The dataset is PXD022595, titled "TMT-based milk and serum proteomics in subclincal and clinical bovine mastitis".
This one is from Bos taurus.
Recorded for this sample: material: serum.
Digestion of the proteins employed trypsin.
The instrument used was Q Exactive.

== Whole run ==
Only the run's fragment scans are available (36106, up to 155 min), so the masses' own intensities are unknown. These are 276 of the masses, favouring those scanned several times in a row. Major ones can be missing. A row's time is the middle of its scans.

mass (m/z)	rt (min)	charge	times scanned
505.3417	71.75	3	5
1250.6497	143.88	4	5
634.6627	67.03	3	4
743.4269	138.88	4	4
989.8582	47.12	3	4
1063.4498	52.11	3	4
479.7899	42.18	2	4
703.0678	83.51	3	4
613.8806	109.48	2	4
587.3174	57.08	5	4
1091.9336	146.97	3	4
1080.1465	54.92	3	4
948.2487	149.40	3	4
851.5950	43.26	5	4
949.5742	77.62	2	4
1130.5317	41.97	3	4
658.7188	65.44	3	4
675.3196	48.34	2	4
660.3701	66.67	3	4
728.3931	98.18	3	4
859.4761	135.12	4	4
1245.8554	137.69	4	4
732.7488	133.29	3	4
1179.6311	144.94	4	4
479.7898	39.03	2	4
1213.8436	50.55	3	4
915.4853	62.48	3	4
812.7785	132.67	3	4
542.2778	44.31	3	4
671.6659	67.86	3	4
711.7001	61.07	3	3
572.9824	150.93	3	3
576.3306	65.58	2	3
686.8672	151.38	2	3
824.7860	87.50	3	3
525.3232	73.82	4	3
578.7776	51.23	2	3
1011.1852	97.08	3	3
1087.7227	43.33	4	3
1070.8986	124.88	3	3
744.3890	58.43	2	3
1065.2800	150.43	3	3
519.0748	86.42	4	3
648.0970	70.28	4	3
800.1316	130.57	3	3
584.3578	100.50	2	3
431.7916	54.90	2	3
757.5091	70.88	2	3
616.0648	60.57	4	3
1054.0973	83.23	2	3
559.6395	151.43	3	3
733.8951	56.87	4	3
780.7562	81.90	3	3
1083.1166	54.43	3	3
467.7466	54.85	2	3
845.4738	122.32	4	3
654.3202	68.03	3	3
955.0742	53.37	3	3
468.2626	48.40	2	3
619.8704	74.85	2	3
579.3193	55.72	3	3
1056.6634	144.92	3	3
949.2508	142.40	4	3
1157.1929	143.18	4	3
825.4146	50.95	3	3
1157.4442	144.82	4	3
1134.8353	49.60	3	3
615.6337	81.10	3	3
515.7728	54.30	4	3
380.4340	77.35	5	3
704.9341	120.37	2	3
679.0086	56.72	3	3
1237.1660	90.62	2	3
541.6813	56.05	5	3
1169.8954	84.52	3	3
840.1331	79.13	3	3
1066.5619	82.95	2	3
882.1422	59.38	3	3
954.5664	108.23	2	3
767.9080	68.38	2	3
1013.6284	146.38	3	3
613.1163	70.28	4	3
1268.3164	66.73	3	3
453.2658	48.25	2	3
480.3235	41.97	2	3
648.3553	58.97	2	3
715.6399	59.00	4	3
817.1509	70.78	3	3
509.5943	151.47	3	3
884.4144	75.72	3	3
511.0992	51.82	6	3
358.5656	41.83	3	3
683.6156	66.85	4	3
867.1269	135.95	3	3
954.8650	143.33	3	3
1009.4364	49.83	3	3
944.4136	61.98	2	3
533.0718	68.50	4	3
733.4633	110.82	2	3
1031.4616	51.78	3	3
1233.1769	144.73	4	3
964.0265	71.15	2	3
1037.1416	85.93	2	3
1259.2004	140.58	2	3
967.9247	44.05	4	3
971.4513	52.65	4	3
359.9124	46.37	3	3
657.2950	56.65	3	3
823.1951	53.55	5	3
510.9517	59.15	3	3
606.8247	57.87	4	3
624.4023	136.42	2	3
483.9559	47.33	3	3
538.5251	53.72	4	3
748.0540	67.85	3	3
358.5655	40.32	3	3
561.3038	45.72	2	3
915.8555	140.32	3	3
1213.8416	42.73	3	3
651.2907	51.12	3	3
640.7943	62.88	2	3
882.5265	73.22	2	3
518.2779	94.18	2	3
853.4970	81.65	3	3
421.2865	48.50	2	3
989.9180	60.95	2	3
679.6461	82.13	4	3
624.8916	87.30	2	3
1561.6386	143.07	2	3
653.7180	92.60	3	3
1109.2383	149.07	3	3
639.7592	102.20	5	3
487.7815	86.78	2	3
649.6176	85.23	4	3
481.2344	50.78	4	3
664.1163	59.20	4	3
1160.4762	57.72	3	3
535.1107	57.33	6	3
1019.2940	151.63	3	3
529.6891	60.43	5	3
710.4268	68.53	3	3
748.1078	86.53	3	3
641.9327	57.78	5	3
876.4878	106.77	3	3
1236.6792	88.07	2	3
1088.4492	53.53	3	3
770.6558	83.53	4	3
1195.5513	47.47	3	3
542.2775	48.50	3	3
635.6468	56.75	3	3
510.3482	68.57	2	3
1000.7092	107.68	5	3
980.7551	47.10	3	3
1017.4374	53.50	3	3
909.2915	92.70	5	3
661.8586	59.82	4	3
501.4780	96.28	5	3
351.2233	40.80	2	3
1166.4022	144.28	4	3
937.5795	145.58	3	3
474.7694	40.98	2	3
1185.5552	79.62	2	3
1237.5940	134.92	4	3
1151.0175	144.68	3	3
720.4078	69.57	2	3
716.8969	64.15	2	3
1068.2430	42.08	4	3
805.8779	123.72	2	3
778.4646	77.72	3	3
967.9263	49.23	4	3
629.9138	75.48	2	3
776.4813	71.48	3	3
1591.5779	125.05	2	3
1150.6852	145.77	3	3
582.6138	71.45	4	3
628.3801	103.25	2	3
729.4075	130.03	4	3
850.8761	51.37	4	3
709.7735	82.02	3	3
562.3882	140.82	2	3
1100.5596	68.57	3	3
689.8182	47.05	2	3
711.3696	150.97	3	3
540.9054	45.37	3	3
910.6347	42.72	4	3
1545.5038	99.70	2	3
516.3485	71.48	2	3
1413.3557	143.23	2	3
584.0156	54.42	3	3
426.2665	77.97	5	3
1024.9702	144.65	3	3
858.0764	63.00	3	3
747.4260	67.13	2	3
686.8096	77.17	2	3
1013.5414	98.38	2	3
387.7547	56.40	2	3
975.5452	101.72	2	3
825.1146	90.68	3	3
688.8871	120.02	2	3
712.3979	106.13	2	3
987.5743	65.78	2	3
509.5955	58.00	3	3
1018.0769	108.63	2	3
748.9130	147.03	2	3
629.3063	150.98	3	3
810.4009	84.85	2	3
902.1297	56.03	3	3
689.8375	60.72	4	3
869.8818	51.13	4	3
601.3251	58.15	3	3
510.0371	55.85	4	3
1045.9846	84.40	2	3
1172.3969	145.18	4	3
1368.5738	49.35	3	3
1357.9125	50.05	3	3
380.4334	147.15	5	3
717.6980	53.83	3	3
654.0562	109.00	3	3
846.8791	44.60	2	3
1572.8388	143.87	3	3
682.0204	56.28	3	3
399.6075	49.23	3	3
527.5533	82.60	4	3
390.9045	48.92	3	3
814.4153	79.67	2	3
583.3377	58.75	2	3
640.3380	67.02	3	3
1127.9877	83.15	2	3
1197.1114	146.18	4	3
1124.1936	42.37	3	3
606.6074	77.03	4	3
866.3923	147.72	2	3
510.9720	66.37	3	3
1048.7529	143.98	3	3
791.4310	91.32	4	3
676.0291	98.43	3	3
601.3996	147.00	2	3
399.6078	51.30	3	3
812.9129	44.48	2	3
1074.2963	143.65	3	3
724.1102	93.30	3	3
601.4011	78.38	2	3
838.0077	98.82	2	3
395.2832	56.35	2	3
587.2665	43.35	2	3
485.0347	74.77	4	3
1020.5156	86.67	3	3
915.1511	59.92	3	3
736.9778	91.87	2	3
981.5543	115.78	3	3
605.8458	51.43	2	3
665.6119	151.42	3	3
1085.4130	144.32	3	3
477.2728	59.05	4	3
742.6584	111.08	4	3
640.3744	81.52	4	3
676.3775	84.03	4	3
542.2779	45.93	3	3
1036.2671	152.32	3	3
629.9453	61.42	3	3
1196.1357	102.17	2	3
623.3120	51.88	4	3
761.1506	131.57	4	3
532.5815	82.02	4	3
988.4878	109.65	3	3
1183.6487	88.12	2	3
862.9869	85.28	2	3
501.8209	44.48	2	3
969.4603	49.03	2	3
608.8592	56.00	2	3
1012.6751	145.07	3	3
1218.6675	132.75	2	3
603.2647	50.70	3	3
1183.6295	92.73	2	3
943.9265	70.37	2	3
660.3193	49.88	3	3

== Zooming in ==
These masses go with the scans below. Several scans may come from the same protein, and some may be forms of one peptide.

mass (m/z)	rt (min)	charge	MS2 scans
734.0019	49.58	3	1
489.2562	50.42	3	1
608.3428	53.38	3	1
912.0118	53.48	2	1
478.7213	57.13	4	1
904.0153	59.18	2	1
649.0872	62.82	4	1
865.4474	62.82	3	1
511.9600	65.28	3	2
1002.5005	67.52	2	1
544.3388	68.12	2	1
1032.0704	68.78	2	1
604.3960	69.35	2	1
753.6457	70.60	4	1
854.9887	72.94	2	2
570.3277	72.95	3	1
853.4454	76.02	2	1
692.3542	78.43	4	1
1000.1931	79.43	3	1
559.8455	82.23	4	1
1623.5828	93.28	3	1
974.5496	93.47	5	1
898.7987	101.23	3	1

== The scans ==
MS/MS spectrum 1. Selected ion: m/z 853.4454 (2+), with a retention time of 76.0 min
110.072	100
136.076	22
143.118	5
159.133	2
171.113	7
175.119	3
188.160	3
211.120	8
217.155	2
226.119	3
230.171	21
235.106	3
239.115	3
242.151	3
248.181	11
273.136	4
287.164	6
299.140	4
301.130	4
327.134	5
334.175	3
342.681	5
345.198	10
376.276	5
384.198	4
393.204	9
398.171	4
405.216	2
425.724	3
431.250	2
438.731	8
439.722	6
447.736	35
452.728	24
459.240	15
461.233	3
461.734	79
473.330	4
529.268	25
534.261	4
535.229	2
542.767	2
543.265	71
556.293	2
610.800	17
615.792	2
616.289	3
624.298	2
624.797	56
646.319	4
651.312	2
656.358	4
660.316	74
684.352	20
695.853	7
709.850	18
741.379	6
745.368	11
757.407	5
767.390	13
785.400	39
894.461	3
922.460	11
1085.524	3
Top candidate: [TMT6plex]-DNPQTHYYAVAVV
Match probability: 99%
Peak identities: 110.072: Imm-H; 136.076: Imm-Y; 143.118: internal-AV-CO; 171.113: internal-AV; 211.120: internal-TH-CO; 217.155: y2; 226.119: internal-PQ; 230.171: intact tag; 235.106: internal-YA; 239.115: internal-TH; 242.151: internal-AVA; 273.136: internal-HY-CO; 299.140: internal-YY-CO; 301.130: internal-HY; 327.134: internal-YY; 334.175: internal-YAV; 345.198: b1; 398.171: internal-YYA; 405.216: internal-YAVA; 431.250: a2; 452.728: b6-H2O++; 459.240: b2; 461.734: b6++; 534.261: b7-H2O++; 535.229: internal-HYYA; 543.265: b7++; 556.293: b3; 615.792: b8-H2O++; 616.289: b8-NH3++; 624.797: b8++; 651.312: b9-H2O++; 656.358: a4; 660.316: b9++; 684.352: b4; 709.850: b10++; 745.368: b11++; 757.407: a5; 767.390: b5-H2O; 785.400: b5; 894.461: a6; 922.460: b6; 1085.524: b7

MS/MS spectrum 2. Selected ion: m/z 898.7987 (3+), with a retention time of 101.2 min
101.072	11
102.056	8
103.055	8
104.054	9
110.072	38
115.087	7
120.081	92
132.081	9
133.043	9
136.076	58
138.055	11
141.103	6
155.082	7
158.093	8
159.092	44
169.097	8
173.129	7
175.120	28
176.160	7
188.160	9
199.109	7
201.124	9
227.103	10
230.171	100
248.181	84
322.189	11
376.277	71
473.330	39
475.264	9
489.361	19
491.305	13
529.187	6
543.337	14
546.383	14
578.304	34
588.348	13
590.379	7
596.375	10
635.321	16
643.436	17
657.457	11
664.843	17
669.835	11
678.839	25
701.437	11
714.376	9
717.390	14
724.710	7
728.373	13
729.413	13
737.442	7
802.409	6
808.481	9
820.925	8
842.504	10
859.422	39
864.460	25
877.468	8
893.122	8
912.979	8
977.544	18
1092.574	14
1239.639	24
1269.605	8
Top candidate: [TMT6plex]-NRIPESGGDNSVFDIFELTGAAR
Match probability: 99%
Peak identities: 102.056: Imm-E; 120.081: Imm-F; 158.093: y1-NH3; 175.120: y1; 230.171: intact tag; 475.264: y5; 578.304: b9++; 588.348: y6; 596.375: b3-NH3; 635.321: b10++; 669.835: b11-H2O++; 678.839: b11++; 717.390: y7; 728.373: b12++; 859.422: b14++; 864.460: y8; 893.122: parent-NH3+++; 977.544: y9; 1092.574: y10; 1239.639: y11

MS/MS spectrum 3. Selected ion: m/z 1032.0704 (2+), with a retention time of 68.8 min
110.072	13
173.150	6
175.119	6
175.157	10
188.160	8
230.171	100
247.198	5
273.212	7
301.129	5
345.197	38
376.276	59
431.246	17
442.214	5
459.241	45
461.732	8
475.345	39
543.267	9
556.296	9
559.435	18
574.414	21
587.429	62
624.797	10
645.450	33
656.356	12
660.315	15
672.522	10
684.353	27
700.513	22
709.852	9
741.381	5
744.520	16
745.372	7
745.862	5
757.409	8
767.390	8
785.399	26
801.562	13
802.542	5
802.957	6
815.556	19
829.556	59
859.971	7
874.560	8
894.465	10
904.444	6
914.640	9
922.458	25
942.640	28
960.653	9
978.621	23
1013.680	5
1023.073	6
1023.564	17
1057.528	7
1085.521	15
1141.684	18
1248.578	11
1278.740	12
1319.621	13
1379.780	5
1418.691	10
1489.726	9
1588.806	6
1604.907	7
Compared with scan 1, this peptide measures about 357.25 Da heavier. Recurring here: scan 1's b5, b6, b7, b7++, b8++, b9++, b10++ and b11++. Moved by the same mass: scan 1's y2 to 574.414 (y3 here).
Top candidate: [TMT6plex]-DNPQTHYYAVAVVK[TMT6plex]
Match probability: 99%
Peak identities: 110.072: Imm-H; 230.171: intact tag; 301.129: internal-HY; 345.197: b1; 376.276: y1; 431.246: a2; 442.214: b2-NH3; 459.241: b2; 475.345: y2; 543.267: b7++; 556.296: b3; 574.414: y3; 624.797: b8++; 645.450: y4; 656.356: a4; 660.315: b9++; 684.353: b4; 709.852: b10++; 744.520: y5; 745.372: b11++; 757.409: a5; 767.390: b5-H2O; 785.399: b5; 802.957: y12++; 815.556: y6; 859.971: y13++; 894.465: a6; 904.444: b6-H2O; 922.458: b6; 978.621: y7; 1023.073: parent-H2O++; 1023.564: parent-NH3++; 1057.528: a7; 1085.521: b7; 1141.684: y8; 1248.578: b8; 1278.740: y9; 1319.621: b9; 1379.780: y10; 1418.691: b10; 1489.726: b11; 1588.806: b12; 1604.907: y12

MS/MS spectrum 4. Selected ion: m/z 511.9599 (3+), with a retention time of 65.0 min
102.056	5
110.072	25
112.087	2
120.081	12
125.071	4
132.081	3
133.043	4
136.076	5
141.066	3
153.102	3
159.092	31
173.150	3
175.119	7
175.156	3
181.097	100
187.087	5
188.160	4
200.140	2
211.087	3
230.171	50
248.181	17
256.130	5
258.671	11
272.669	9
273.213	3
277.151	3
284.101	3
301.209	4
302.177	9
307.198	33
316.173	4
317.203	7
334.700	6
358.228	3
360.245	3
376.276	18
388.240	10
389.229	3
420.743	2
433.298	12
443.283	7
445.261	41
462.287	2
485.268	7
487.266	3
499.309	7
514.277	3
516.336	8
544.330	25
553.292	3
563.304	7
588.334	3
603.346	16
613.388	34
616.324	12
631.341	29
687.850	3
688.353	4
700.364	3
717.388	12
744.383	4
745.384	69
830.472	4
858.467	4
Top candidate: [TMT6plex]-SAGWNIPMAK[TMT6plex] isolated at M+1
Match probability: 99%
Peak identities: 159.092: Imm-W; 230.171: intact tag; 317.203: b1; 360.245: a2; 376.276: y1; 388.240: b2; 445.261: b3; 603.346: a4; 631.341: b4; 717.388: a5; 745.384: b5; 830.472: a6; 858.467: b6

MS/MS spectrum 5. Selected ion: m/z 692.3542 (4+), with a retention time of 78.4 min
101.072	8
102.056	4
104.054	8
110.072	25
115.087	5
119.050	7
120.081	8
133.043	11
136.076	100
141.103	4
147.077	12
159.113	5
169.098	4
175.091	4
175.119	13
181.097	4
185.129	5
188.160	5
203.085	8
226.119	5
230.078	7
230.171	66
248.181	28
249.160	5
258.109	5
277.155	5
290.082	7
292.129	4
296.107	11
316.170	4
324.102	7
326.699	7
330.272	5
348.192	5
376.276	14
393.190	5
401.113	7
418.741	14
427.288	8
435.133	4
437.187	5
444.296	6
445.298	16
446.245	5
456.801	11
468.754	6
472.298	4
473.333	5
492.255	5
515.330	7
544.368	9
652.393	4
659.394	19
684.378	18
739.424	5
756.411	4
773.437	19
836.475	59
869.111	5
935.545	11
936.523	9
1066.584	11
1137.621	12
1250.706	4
Top candidate: K[TMT6plex]SVDNYQEC[Carbamidomethyl]YLAMVPSHAVVAR
Match probability: 90%
Could also be: [TMT6plex]-KSVDNYQEC[Carbamidomethyl]YLAMVPSHAVVAR (prob. 5%)
Positional isomers that this scan does not fully resolve.
Peak identities for the leading candidate: 101.072: Imm-Q; 102.056: Imm-E; 104.054: Imm-M; 110.072: Imm-H; 133.043: Imm-C(cam); 136.076: Imm-Y; 175.091: internal-AM-CO; 175.119: y1; 185.129: internal-LA; 203.085: internal-AM; 230.078: internal-DN; 230.171: intact tag; 249.160: internal-YL-CO; 258.109: internal-QE; 277.155: internal-YL; 290.082: internal-EC[Carbamidomethyl]; 292.129: internal-YQ; 296.107: internal-C[Carbamidomethyl]Y-CO; 316.170: internal-LAM; 324.102: internal-C[Carbamidomethyl]Y; 326.699: y6++; 330.272: a1; 348.192: internal-YLA; 393.190: internal-PSHA; 418.741: y8++; 427.288: b2-H2O; 437.187: internal-C[Carbamidomethyl]YL; 444.296: y4; 445.298: b2; 468.754: b6++; 492.255: internal-PSHAV; 515.330: y5; 544.368: b3; 652.393: y6; 659.394: b4; 739.424: y7; 756.411: b5-NH3; 773.437: b5; 836.475: y8; 935.545: y9; 1066.584: y10; 1137.621: y11; 1250.706: y12

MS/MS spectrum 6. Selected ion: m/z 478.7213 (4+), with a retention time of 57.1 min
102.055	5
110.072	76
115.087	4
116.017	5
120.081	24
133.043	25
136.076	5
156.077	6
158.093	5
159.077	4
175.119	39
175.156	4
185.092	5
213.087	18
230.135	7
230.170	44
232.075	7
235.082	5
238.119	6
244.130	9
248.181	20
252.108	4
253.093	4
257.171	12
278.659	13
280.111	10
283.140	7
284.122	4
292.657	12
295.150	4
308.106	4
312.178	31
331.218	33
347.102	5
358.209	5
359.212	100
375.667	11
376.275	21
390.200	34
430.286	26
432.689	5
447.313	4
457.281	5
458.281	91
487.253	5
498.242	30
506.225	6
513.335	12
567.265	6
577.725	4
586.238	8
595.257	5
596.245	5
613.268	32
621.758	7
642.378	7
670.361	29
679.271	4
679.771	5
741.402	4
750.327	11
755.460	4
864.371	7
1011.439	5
Top candidate: [TMT6plex]-EVPDAC[Carbamidomethyl]FNHN[Deamidated]GEHR
Match probability: 99%
Peak identities: 102.055: Imm-E; 110.072: Imm-H; 120.081: Imm-F; 133.043: Imm-C(cam); 158.093: y1-NH3; 175.119: y1; 185.092: internal-PD-CO; 213.087: internal-PD; 230.170: intact tag; 232.075: internal-AC[Carbamidomethyl]; 252.108: internal-NH; 253.093: internal-HN[Deamidated]; 280.111: internal-C[Carbamidomethyl]F-CO; 284.122: internal-PDA; 295.150: y2-NH3; 308.106: internal-C[Carbamidomethyl]F; 312.178: y2; 331.218: a1; 347.102: internal-DAC[Carbamidomethyl]; 359.212: b1; 375.667: y6++; 430.286: a2; 432.689: y7++; 458.281: b2; 498.242: y4; 506.225: y8++; 577.725: y9-NH3++; 586.238: y9++; 595.257: y5-H2O; 596.245: y5-NH3; 613.268: y5; 621.758: y10++; 670.361: b4; 679.271: y11++; 679.771: y11++ M+1; 741.402: b5; 750.327: y6; 864.371: y7; 1011.439: y8

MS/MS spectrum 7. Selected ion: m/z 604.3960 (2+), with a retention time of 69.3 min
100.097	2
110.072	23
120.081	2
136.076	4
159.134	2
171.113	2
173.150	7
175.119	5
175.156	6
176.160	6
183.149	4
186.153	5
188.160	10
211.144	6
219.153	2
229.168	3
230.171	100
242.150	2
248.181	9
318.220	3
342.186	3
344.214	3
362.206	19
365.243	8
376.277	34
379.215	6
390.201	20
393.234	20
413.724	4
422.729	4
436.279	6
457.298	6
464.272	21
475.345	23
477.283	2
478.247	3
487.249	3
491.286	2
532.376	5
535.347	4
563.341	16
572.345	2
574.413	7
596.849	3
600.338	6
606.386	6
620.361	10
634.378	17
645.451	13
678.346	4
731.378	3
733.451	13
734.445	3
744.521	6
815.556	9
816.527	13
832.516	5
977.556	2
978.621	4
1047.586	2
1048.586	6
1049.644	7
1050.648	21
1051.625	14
Relative to scan 3, the neutral mass is about 855.35 Da lighter. Shared peaks include scan 3's y1, y2, y3, y4, y5 and y6. Moved by the same mass: scan 3's b8 to 393.234 (b1 here), b9 to 464.272 (b2 here), b10 to 563.341 (b3 here), b11 to 634.378 (b4 here), b12 to 733.451 (b5 here).
Top candidate: [TMT6plex]-YAVAVVK[TMT6plex]
Match probability: 99%
Peak identities: 136.076: Imm-Y; 230.171: intact tag; 242.150: internal-AVA; 365.243: a1; 376.277: y1; 393.234: b1; 436.279: a2; 464.272: b2; 475.345: y2; 535.347: a3; 563.341: b3; 574.413: y3; 606.386: a4; 634.378: b4; 645.451: y4; 733.451: b5; 744.521: y5; 815.556: y6; 832.516: b6

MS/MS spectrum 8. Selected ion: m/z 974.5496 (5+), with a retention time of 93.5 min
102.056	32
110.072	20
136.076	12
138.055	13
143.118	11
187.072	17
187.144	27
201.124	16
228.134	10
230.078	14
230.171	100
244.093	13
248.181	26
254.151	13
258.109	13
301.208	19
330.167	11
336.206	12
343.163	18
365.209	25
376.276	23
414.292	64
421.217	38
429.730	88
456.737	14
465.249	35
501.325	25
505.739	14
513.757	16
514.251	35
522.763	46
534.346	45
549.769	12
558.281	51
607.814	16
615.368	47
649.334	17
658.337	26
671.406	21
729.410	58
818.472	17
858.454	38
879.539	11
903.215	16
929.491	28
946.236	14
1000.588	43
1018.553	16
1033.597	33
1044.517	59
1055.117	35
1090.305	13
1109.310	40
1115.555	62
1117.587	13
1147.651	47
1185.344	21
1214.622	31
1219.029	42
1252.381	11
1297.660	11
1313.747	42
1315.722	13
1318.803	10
Top candidate: [TMT6plex]-AISNNEADAVTLDGGLVYEAGLK[TMT6plex]PNNLK[TMT6plex]PVVAEFHGTK[TMT6plex]
Match probability: 99%
Peak identities: 102.056: Imm-E; 110.072: Imm-H; 136.076: Imm-Y; 187.072: internal-AD; 201.124: internal-IS; 228.134: internal-NL; 230.078: internal-DGG; 230.171: intact tag; 244.093: internal-NE; 258.109: internal-ADA; 301.208: b1; 330.167: internal-TLD; 336.206: y4++; 343.163: internal-LDGG; 376.276: y1; 414.292: b2; 501.325: b3; 534.346: y3; 615.368: b4; 671.406: y4; 729.410: b5; 818.472: y5; 858.454: b6; 879.539: y18+++; 903.215: y19+++; 929.491: b7; 946.236: y20+++; 1000.588: y21+++; 1018.553: y7; 1033.597: y22+++; 1044.517: b8; 1055.117: y15++; 1090.305: y24+++; 1109.310: y25+++; 1115.555: b9; 1147.651: y26+++; 1185.344: y27+++; 1214.622: b10; 1219.029: y28+++; 1297.660: b11-H2O; 1313.747: y10; 1318.803: y18++

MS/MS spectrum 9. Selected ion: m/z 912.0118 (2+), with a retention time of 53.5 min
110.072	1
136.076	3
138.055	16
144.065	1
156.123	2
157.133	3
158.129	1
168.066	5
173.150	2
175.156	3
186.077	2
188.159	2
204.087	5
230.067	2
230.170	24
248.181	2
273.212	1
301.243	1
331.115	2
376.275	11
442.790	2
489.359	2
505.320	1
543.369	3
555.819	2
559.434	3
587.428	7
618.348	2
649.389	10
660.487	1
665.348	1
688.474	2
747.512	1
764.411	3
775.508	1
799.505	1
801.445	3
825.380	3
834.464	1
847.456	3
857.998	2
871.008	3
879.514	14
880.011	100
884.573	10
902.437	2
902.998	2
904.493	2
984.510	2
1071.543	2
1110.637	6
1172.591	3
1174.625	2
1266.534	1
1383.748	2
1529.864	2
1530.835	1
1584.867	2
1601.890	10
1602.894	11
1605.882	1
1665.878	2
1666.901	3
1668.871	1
Top candidate: [TMT6plex]-K[TMT6plex]TSHM[Oxidation]DC[Carbamidomethyl]IK[TMT6plex]
Match probability: 90%
Peak identities: 110.072: Imm-H; 230.170: intact tag; 376.275: y1; 489.359: y2; 559.434: a1; 587.428: b1; 649.389: y3; 688.474: b2; 747.512: a3; 764.411: y4; 775.508: b3; 847.456: y5-CH4SO; 880.011: parent-CH4SO++; 902.998: parent-H2O++; 984.510: y6-CH4SO; 1071.543: y7-CH4SO; 1172.591: y8-CH4SO; 1174.625: b6; 1383.748: b8-CH4SO

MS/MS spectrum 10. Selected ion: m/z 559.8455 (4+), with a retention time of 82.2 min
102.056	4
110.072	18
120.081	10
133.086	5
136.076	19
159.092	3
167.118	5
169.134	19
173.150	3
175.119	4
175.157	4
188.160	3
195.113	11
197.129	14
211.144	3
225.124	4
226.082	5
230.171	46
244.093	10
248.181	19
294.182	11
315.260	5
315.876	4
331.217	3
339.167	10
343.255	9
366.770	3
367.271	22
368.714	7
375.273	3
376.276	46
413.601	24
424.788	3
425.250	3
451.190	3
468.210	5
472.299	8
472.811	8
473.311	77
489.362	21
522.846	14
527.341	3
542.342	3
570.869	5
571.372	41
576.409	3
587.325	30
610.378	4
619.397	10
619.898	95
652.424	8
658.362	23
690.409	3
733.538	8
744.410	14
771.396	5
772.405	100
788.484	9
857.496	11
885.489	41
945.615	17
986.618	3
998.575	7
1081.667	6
Top candidate: [TMT6plex]-IEDANLIPPVPDK[TMT6plex]K[TMT6plex]
Match probability: 99%
Peak identities: 102.056: Imm-E; 167.118: internal-PP-CO; 169.134: internal-PV-CO; 195.113: internal-PP; 197.129: internal-PV; 211.144: internal-IP; 230.171: intact tag; 294.182: internal-PPV; 315.260: a1; 315.876: y4+++; 343.255: b1; 367.271: y2++; 376.276: y1; 413.601: y7+++; 424.788: y3++; 472.299: b2; 473.311: y4++; 522.846: y5++; 571.372: y6++; 587.325: b3; 619.898: y7++; 658.362: b4; 733.538: y2; 744.410: a5; 772.405: b5; 857.496: a6; 885.489: b6; 945.615: y4; 998.575: b7

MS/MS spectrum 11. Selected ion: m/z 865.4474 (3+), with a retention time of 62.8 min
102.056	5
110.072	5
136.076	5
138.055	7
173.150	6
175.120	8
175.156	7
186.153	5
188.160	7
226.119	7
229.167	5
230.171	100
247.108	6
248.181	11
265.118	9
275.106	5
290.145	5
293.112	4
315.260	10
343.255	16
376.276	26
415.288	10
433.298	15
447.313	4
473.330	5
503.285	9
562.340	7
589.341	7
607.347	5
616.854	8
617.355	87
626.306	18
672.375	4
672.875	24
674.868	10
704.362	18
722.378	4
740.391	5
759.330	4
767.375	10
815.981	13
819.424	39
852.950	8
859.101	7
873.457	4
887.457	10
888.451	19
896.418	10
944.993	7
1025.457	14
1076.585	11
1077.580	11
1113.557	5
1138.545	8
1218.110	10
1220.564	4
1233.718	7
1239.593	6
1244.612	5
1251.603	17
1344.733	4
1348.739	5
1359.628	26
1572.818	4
Top candidate: [TMT6plex]-LC[Carbamidomethyl]NSPSPQMN[Deamidated]GK[TMT6plex]PC[Carbamidomethyl]EGK[TMT6plex] isolated at M+2
Match probability: 90%
Peak identities: 102.056: Imm-E; 226.119: internal-PQ; 230.171: intact tag; 315.260: a1; 343.255: b1; 376.276: y1; 415.288: y2-H2O; 433.298: y2; 503.285: b2; 562.340: y3; 589.341: a3; 617.355: y7++; 672.375: internal-GK[TMT6plex]PC[Carbamidomethyl]; 674.868: y8++; 704.362: b4; 722.378: y4; 740.391: y9++; 819.424: y5; 852.950: y11++; 859.101: parent-NH3+++; 887.457: b12++; 888.451: b6; 944.993: y13++; 1113.557: b8; 1233.718: y7; 1244.612: b9; 1348.739: y8; 1359.628: b10

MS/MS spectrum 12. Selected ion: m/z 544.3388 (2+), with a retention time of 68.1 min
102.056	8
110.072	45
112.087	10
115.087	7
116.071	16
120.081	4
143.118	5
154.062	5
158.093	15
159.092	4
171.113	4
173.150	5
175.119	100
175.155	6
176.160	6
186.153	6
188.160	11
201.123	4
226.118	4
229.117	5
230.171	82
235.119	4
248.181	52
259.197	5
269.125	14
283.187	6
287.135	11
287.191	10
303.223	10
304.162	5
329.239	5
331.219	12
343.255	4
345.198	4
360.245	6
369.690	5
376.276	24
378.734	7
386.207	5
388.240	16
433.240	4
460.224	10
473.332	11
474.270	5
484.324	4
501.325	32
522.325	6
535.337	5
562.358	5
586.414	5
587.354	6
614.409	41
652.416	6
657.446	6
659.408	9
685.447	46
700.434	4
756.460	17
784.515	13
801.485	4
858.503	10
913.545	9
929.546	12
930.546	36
Top candidate: [TMT6plex]-GTLLAVER
Match probability: 99%
Peak identities: 102.056: Imm-E; 112.087: Imm-R-NH3; 143.118: internal-AV-CO; 158.093: y1-NH3; 171.113: internal-AV; 175.119: y1; 201.123: internal-VE-CO; 229.117: internal-VE; 230.171: intact tag; 259.197: a1; 287.135: y2-NH3; 287.191: b1; 304.162: y2; 360.245: a2; 386.207: y3-NH3; 388.240: b2; 473.332: a3; 474.270: y4; 501.325: b3; 535.337: parent-H2O++; 586.414: a4; 587.354: y5; 614.409: b4; 657.446: a5; 685.447: b5; 700.434: y6; 784.515: b6; 801.485: y7

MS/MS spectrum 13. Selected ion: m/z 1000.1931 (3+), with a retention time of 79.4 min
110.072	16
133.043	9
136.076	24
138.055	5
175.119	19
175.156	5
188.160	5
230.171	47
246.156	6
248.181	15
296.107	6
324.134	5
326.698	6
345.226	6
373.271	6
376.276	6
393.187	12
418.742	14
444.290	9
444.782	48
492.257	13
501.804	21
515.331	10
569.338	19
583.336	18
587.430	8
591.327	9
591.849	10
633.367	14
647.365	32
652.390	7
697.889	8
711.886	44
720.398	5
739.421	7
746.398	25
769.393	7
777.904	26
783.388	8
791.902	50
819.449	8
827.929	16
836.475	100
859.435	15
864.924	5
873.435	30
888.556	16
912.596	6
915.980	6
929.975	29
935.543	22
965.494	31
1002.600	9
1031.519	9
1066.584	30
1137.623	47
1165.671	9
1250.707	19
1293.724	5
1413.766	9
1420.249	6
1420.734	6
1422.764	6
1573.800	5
Top candidate: [TMT6plex]-K[TMT6plex]SVDNYQEC[Carbamidomethyl]YLAMVPSHAVVAR isolated at M+3
Match probability: 99%
Peak identities: 110.072: Imm-H; 133.043: Imm-C(cam); 136.076: Imm-Y; 175.119: y1; 230.171: intact tag; 246.156: y2; 326.698: y6++; 345.226: y3; 393.187: internal-PSHA; 418.742: y8++; 444.290: y4; 444.782: b4++; 492.257: internal-PSHAV; 501.804: b5++; 515.331: y5; 583.336: b6++; 587.430: b1; 591.327: internal-PSHAVV; 647.365: b7++; 652.390: y6; 711.886: b8++; 739.421: y7; 783.388: b9-NH3++; 791.902: b9++; 819.449: y8-NH3; 836.475: y8; 864.924: b10-NH3++; 873.435: b10++; 888.556: b4; 929.975: b11++; 935.543: y9; 965.494: b12++; 1002.600: b5; 1066.584: y10; 1137.623: y11; 1165.671: b6; 1250.707: y12; 1293.724: b7; 1413.766: y13; 1422.764: b8; 1573.800: y14

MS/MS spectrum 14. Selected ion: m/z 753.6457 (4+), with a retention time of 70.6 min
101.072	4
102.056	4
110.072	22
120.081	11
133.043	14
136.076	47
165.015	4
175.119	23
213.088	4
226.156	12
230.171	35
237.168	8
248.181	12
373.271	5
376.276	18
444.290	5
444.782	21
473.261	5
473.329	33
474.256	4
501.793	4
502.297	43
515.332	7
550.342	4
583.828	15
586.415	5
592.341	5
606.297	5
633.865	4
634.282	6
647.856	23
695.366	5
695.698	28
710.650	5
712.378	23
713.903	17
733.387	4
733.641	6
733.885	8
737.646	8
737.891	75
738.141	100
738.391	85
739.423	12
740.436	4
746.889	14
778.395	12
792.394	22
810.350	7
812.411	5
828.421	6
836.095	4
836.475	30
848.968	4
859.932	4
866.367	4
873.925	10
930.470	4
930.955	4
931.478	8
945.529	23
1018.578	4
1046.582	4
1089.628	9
Compared with scan 5, the neutral mass is about 245.17 Da heavier. Shared peaks include that scan's y1, y4, y5, y7 and y8.
Top candidate: [TMT6plex]-K[TMT6plex]SVDNYQEC[Carbamidomethyl]YLAM[Oxidation]VPSHAVVAR
Match probability: 90%
Peak identities: 101.072: Imm-Q; 102.056: Imm-E; 110.072: Imm-H; 133.043: Imm-C(cam); 136.076: Imm-Y; 175.119: y1; 230.171: intact tag; 444.290: y4; 444.782: b4++; 515.332: y5; 737.646: parent-CH4SO++++; 739.423: y7; 836.475: y8; 859.932: y15++; 1018.578: y10-CH4SO

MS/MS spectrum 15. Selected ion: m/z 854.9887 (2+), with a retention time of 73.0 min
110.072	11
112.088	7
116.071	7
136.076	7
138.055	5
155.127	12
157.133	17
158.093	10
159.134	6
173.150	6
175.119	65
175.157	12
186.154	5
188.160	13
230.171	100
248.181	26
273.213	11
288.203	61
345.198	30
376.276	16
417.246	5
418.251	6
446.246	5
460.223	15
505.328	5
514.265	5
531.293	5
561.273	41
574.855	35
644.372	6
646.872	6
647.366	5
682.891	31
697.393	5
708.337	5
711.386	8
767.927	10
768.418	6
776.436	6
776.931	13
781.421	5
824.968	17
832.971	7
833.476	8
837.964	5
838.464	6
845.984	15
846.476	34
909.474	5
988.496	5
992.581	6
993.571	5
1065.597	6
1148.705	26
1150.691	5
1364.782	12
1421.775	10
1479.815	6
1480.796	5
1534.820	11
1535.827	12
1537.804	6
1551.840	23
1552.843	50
Top candidate: [TMT6plex]-DTDFK[TMT6plex]LNELR
Match probability: 99%
Peak identities: 112.088: Imm-R-NH3; 158.093: y1-NH3; 175.119: y1; 230.171: intact tag; 288.203: y2; 345.198: b1; 417.246: y3; 418.251: a2; 446.246: b2; 514.265: y4-NH3; 531.293: y4; 561.273: b3; 574.855: y7++; 644.372: y5; 646.872: b7++; 682.891: y9++; 708.337: b4; 711.386: b8++; 767.927: b9++; 845.984: parent-H2O++; 846.476: parent-NH3++; 1065.597: b5; 1148.705: y7; 1364.782: y9; 1421.775: b8

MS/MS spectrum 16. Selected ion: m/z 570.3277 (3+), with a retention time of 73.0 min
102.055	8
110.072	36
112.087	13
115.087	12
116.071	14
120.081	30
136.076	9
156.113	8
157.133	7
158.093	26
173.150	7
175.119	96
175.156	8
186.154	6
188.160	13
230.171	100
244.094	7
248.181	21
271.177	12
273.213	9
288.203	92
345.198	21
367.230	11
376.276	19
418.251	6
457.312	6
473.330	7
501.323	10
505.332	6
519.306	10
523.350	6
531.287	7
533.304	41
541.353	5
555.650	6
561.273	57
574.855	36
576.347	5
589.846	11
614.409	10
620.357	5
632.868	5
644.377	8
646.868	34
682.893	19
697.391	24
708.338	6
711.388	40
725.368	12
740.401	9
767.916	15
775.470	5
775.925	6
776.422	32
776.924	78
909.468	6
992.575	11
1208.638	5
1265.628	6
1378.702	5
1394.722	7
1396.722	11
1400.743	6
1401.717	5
Same neutral mass as scan 15, at another charge and at about the same time. Shared peaks include scan 15's b7++, b8++, y1, y2, y4, y5, y7++ and y9++.
Top candidate: [TMT6plex]-DTDFK[TMT6plex]LNELR
Match probability: 99%
Peak identities: 102.055: Imm-E; 112.087: Imm-R-NH3; 120.081: Imm-F; 158.093: y1-NH3; 175.119: y1; 230.171: intact tag; 244.094: internal-NE; 271.177: y2-NH3; 288.203: y2; 345.198: b1; 418.251: a2; 501.323: y6++; 505.332: internal-FK[TMT6plex]; 531.287: y4; 533.304: b5++; 561.273: b3; 574.855: y7++; 589.846: b6++; 620.357: internal-DFK[TMT6plex]; 644.377: y5; 646.868: b7++; 682.893: y9++; 708.338: b4; 711.388: b8++

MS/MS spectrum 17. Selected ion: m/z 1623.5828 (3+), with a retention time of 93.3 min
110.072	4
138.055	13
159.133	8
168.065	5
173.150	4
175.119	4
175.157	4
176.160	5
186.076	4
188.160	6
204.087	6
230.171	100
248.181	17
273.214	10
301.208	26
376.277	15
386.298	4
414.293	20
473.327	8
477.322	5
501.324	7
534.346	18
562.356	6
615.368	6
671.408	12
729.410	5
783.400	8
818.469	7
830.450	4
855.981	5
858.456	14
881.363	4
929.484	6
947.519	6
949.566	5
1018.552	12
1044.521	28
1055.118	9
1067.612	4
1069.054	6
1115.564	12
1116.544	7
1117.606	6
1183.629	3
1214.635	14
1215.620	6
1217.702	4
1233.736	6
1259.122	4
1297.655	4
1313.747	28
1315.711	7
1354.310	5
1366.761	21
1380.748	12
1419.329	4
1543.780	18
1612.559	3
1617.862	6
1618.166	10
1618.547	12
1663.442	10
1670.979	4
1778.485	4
Same neutral mass as scan 8, in a different charge state and at about the same time. Recurring here: scan 8's b10, y1, y3, y4, y5, y7, y10 and y15++.
Top candidate: [TMT6plex]-AISNNEADAVTLDGGLVYEAGLK[TMT6plex]PNNLK[TMT6plex]PVVAEFHGTK[TMT6plex]
Match probability: 99%
Peak identities: 110.072: Imm-H; 230.171: intact tag; 273.214: a1; 301.208: b1; 376.277: y1; 386.298: a2; 414.293: b2; 473.327: a3; 477.322: y2; 501.324: b3; 534.346: y3; 615.368: b4; 671.408: y4; 729.410: b5; 818.469: y5; 858.456: b6; 929.484: b7; 947.519: y6; 949.566: y13++; 1018.552: y7; 1044.521: b8; 1055.118: y15++; 1115.564: b9; 1117.606: y8; 1214.635: b10; 1233.736: y16++; 1297.655: b11-H2O; 1313.747: y10; 1354.310: y19++; 1380.748: b23++; 1543.780: b13; 1663.442: y25++; 1670.979: y11; 1778.485: b28++

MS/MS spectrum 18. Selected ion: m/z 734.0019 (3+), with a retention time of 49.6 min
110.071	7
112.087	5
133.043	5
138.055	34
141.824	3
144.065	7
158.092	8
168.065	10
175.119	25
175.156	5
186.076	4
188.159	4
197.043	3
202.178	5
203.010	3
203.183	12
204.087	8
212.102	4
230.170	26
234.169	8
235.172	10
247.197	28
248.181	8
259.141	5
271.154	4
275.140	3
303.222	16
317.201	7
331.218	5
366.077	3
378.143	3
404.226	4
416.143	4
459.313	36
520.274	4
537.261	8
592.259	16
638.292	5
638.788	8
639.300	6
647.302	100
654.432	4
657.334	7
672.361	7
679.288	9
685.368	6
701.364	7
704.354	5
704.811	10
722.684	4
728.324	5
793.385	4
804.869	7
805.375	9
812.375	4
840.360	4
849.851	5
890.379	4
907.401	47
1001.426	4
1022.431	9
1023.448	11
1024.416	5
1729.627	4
Top candidate: [TMT6plex]-SC[Carbamidomethyl]DSLN[Deamidated]NRC[Carbamidomethyl]EGSSVQTR
Match probability: 99%
Peak identities: 112.087: Imm-R-NH3; 133.043: Imm-C(cam); 158.092: y1-NH3; 175.119: y1; 230.170: intact tag; 259.141: y2-NH3; 317.201: b1; 404.226: y3; 592.259: b3; 638.292: y11-H2O++; 638.788: y11-NH3++; 647.302: y11++; 679.288: b4; 704.811: y12++; 728.324: parent-NH3+++; 804.869: y14++; 805.375: y14++ M+1; 840.360: b13-H2O++; 890.379: b6-NH3; 907.401: b6; 1023.448: y9

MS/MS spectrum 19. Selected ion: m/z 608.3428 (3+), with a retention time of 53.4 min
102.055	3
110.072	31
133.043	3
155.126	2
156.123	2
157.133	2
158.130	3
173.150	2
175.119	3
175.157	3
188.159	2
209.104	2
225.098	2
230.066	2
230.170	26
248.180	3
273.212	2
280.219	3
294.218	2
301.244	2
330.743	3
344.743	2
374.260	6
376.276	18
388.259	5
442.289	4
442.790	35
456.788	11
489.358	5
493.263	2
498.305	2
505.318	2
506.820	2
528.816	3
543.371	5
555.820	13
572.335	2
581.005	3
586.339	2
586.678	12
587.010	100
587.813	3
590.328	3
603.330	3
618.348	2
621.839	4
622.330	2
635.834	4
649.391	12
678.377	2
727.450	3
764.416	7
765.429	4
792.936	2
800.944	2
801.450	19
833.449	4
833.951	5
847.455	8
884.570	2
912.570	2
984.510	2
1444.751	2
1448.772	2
Same neutral mass as scan 9, at another charge and at about the same time. Shared peaks include that scan's y1, y2, y3 and y4.
Top candidate: [TMT6plex]-K[TMT6plex]TSHM[Oxidation]DC[Carbamidomethyl]IK[TMT6plex]
Match probability: 99%
Peak identities: 110.072: Imm-H; 133.043: Imm-C(cam); 230.170: intact tag; 294.218: b1++; 344.743: b2++; 376.276: y1; 388.259: b3++; 456.788: b4++; 489.358: y2; 587.010: parent-CH4SO+++; 587.813: b6++; 649.391: y3; 764.416: y4; 847.455: y5-CH4SO; 884.570: a4; 912.570: b4; 984.510: y6-CH4SO

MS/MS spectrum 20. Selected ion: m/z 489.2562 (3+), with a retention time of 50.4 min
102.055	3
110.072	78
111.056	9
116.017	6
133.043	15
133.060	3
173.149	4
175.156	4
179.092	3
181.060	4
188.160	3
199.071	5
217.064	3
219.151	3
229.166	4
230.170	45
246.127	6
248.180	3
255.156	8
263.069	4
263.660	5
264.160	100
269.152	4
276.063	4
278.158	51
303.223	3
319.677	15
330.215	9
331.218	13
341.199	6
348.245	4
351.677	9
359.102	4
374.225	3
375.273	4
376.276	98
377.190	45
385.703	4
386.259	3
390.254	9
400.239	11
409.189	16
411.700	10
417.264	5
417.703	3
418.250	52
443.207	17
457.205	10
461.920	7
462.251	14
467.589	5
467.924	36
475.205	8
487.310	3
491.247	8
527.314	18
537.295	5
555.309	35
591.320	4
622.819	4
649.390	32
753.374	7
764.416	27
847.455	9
Relative to scan 19, the neutral mass is about 357.26 Da lighter. Shared peaks include scan 19's y1, y3 and y4. Shifted by that mass, divided by the ion's charge: that scan's b4 to 555.309 (b3 here), b4++ to 278.158 (b3++ here), b6++ to 409.189 (b5++ here).
Top candidate: [TMT6plex]-TSHM[Oxidation]DC[Carbamidomethyl]IK[TMT6plex]
Match probability: 99%
Peak identities: 110.072: Imm-H; 133.043: Imm-C(cam); 230.170: intact tag; 263.069: internal-M[Oxidation]D; 269.152: b3-H2O++; 276.063: internal-DC[Carbamidomethyl]; 278.158: b3++; 303.223: a1; 331.218: b1; 351.677: b4++; 376.276: y1; 390.254: a2; 400.239: b2-H2O; 409.189: b5++; 418.250: b2; 467.924: parent-CH4SO+++; 527.314: a3; 537.295: b3-H2O; 555.309: b3; 649.390: y3; 753.374: b5-CH4SO; 764.416: y4; 847.455: y5-CH4SO

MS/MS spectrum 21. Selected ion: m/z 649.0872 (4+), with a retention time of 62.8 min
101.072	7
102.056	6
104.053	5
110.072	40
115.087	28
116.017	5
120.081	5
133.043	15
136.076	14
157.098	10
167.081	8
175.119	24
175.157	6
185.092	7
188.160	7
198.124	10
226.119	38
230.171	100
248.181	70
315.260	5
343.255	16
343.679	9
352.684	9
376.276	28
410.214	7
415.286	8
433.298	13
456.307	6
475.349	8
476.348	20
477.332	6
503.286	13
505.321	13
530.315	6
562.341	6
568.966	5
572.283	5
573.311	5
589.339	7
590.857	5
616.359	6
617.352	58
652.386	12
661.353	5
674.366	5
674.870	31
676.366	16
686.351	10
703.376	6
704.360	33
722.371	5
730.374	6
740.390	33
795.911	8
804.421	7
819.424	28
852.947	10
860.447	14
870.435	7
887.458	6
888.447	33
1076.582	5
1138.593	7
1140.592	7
Top candidate: [TMT6plex]-LC[Carbamidomethyl]NSPSPQMN[Deamidated]GK[TMT6plex]PC[Carbamidomethyl]EGK[TMT6plex] isolated at M+1
Match probability: 90%
Peak identities: 101.072: Imm-Q; 102.056: Imm-E; 104.053: Imm-M; 133.043: Imm-C(cam); 230.171: intact tag; 315.260: a1; 343.255: b1; 352.684: y4-H2O++; 376.276: y1; 410.214: y5++; 415.286: y2-H2O; 433.298: y2; 503.286: b2; 530.315: internal-N[Deamidated]GK[TMT6plex]; 562.341: y3; 568.966: y11+++; 589.339: a3; 617.352: y7++; 661.353: internal-MN[Deamidated]GK[TMT6plex]; 674.870: y8++; 676.366: a4; 686.351: b4-H2O; 704.360: b4; 722.371: y4; 740.390: y9++; 795.911: y10-NH3++; 804.421: y10++; 819.424: y5; 852.947: y11++; 860.447: a6; 870.435: b6-H2O; 887.458: b12++; 888.447: b6

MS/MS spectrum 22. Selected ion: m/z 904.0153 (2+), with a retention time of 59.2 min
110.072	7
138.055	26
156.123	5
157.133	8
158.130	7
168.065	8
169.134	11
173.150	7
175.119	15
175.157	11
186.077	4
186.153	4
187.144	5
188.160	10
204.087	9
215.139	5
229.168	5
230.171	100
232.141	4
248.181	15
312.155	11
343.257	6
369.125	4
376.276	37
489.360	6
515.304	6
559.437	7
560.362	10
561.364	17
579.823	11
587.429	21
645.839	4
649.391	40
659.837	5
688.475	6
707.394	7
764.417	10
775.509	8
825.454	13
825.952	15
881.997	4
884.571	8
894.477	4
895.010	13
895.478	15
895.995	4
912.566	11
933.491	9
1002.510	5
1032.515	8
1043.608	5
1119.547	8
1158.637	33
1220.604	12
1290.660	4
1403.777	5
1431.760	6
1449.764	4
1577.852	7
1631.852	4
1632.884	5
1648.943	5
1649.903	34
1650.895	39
Relative to scan 19, this peptide measures about 15.99 Da lighter. Shared peaks include that scan's b4, y1, y2, y3 and y4. Moved by the same mass, divided by the ion's charge: scan 19's b6++ to 579.823.
Top candidate: [TMT6plex]-K[TMT6plex]TSHMDC[Carbamidomethyl]IK[TMT6plex]
Match probability: 99%
Peak identities: 110.072: Imm-H; 230.171: intact tag; 376.276: y1; 489.360: y2; 559.437: a1; 579.823: b6++; 587.429: b1; 649.391: y3; 659.837: b7++; 688.475: b2; 764.417: y4; 775.509: b3; 884.571: a4; 895.010: parent-H2O++; 912.566: b4; 1032.515: y6; 1043.608: b5; 1119.547: y7; 1158.637: b6; 1220.604: y8; 1431.760: b8

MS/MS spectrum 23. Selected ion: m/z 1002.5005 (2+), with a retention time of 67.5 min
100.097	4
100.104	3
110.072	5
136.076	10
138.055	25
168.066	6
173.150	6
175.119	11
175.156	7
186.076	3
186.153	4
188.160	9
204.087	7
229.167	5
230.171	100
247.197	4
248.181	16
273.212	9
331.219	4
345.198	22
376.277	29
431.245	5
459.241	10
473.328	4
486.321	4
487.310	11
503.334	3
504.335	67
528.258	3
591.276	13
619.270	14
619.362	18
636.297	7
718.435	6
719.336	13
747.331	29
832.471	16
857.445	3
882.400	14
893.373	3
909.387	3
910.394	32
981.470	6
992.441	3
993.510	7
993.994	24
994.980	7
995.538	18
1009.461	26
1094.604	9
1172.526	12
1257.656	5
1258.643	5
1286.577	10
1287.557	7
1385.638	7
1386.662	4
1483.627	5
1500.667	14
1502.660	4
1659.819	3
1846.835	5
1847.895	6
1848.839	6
Top candidate: [TMT6plex]-DNC[Carbamidomethyl]QYVYNVDQK[TMT6plex]
Match probability: 99%
Peak identities: 136.076: Imm-Y; 230.171: intact tag; 345.198: b1; 376.277: y1; 431.245: a2; 459.241: b2; 486.321: y2-H2O; 487.310: y2-NH3; 504.335: y2; 591.276: a3; 619.270: b3; 619.362: y3; 718.435: y4; 719.336: a4; 747.331: b4; 832.471: y5; 882.400: a5; 893.373: b5-NH3; 910.394: b5; 981.470: a6; 992.441: b6-NH3; 993.994: parent-NH3++; 995.538: y6; 1009.461: b6; 1094.604: y7; 1172.526: b7; 1286.577: b8; 1385.638: b9; 1483.627: b10-NH3; 1500.667: b10

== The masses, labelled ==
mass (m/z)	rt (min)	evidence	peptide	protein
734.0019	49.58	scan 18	[TMT6plex]-SC[Carbamidomethyl]DSLN[Deamidated]NRC[Carbamidomethyl]EGSSVQTR	THBS1
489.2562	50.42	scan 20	[TMT6plex]-TSHM[Oxidation]DC[Carbamidomethyl]IK[TMT6plex]	TF
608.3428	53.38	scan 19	[TMT6plex]-K[TMT6plex]TSHM[Oxidation]DC[Carbamidomethyl]IK[TMT6plex]	TF
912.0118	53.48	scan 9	[TMT6plex]-K[TMT6plex]TSHM[Oxidation]DC[Carbamidomethyl]IK[TMT6plex]	TF
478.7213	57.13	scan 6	[TMT6plex]-EVPDAC[Carbamidomethyl]FNHN[Deamidated]GEHR	THBS1
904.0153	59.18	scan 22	[TMT6plex]-K[TMT6plex]TSHMDC[Carbamidomethyl]IK[TMT6plex]	TF
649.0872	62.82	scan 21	[TMT6plex]-LC[Carbamidomethyl]NSPSPQMN[Deamidated]GK[TMT6plex]PC[Carbamidomethyl]EGK[TMT6plex] isolated at M+1	THBS1
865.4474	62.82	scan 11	[TMT6plex]-LC[Carbamidomethyl]NSPSPQMN[Deamidated]GK[TMT6plex]PC[Carbamidomethyl]EGK[TMT6plex] isolated at M+2	THBS1
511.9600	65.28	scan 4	[TMT6plex]-SAGWNIPMAK[TMT6plex] isolated at M+1	TF
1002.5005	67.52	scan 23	[TMT6plex]-DNC[Carbamidomethyl]QYVYNVDQK[TMT6plex]	THBS1
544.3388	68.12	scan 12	[TMT6plex]-GTLLAVER	THBS1
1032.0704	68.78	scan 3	[TMT6plex]-DNPQTHYYAVAVVK[TMT6plex]	TF
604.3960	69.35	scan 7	[TMT6plex]-YAVAVVK[TMT6plex]	TF (or a close relative)
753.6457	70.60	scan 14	[TMT6plex]-K[TMT6plex]SVDNYQEC[Carbamidomethyl]YLAM[Oxidation]VPSHAVVAR	a variant or close relative of TF
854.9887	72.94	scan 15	[TMT6plex]-DTDFK[TMT6plex]LNELR	TF
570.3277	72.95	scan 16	[TMT6plex]-DTDFK[TMT6plex]LNELR	TF
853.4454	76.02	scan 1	[TMT6plex]-DNPQTHYYAVAVV	TF
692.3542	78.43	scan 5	K[TMT6plex]SVDNYQEC[Carbamidomethyl]YLAMVPSHAVVAR (site uncertain)	a variant or close relative of TF
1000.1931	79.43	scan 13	[TMT6plex]-K[TMT6plex]SVDNYQEC[Carbamidomethyl]YLAMVPSHAVVAR isolated at M+3	a variant or close relative of TF
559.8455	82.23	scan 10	[TMT6plex]-IEDANLIPPVPDK[TMT6plex]K[TMT6plex]	THBS1
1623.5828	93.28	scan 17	[TMT6plex]-AISNNEADAVTLDGGLVYEAGLK[TMT6plex]PNNLK[TMT6plex]PVVAEFHGTK[TMT6plex]	TF
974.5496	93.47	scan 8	[TMT6plex]-AISNNEADAVTLDGGLVYEAGLK[TMT6plex]PNNLK[TMT6plex]PVVAEFHGTK[TMT6plex]	TF
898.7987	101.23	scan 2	[TMT6plex]-NRIPESGGDNSVFDIFELTGAAR	THBS1

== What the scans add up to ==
- Scans 1, 3, 4, 5, 7, 8, 9, 13, 14, 15, 16, 17, 19, 20 and 22: 9 peptides of Serotransferrin (TF, Q29443) or of its close relatives.
- Scans 2, 6, 10, 11, 12, 18, 21 and 23: 7 peptides of Thrombospondin-1 (THBS1, Q28178). These scans cover residues 19-41, 61-74, 102-109, 405-421, 461-477, 594-607 and 811-822 of its 1170 residues.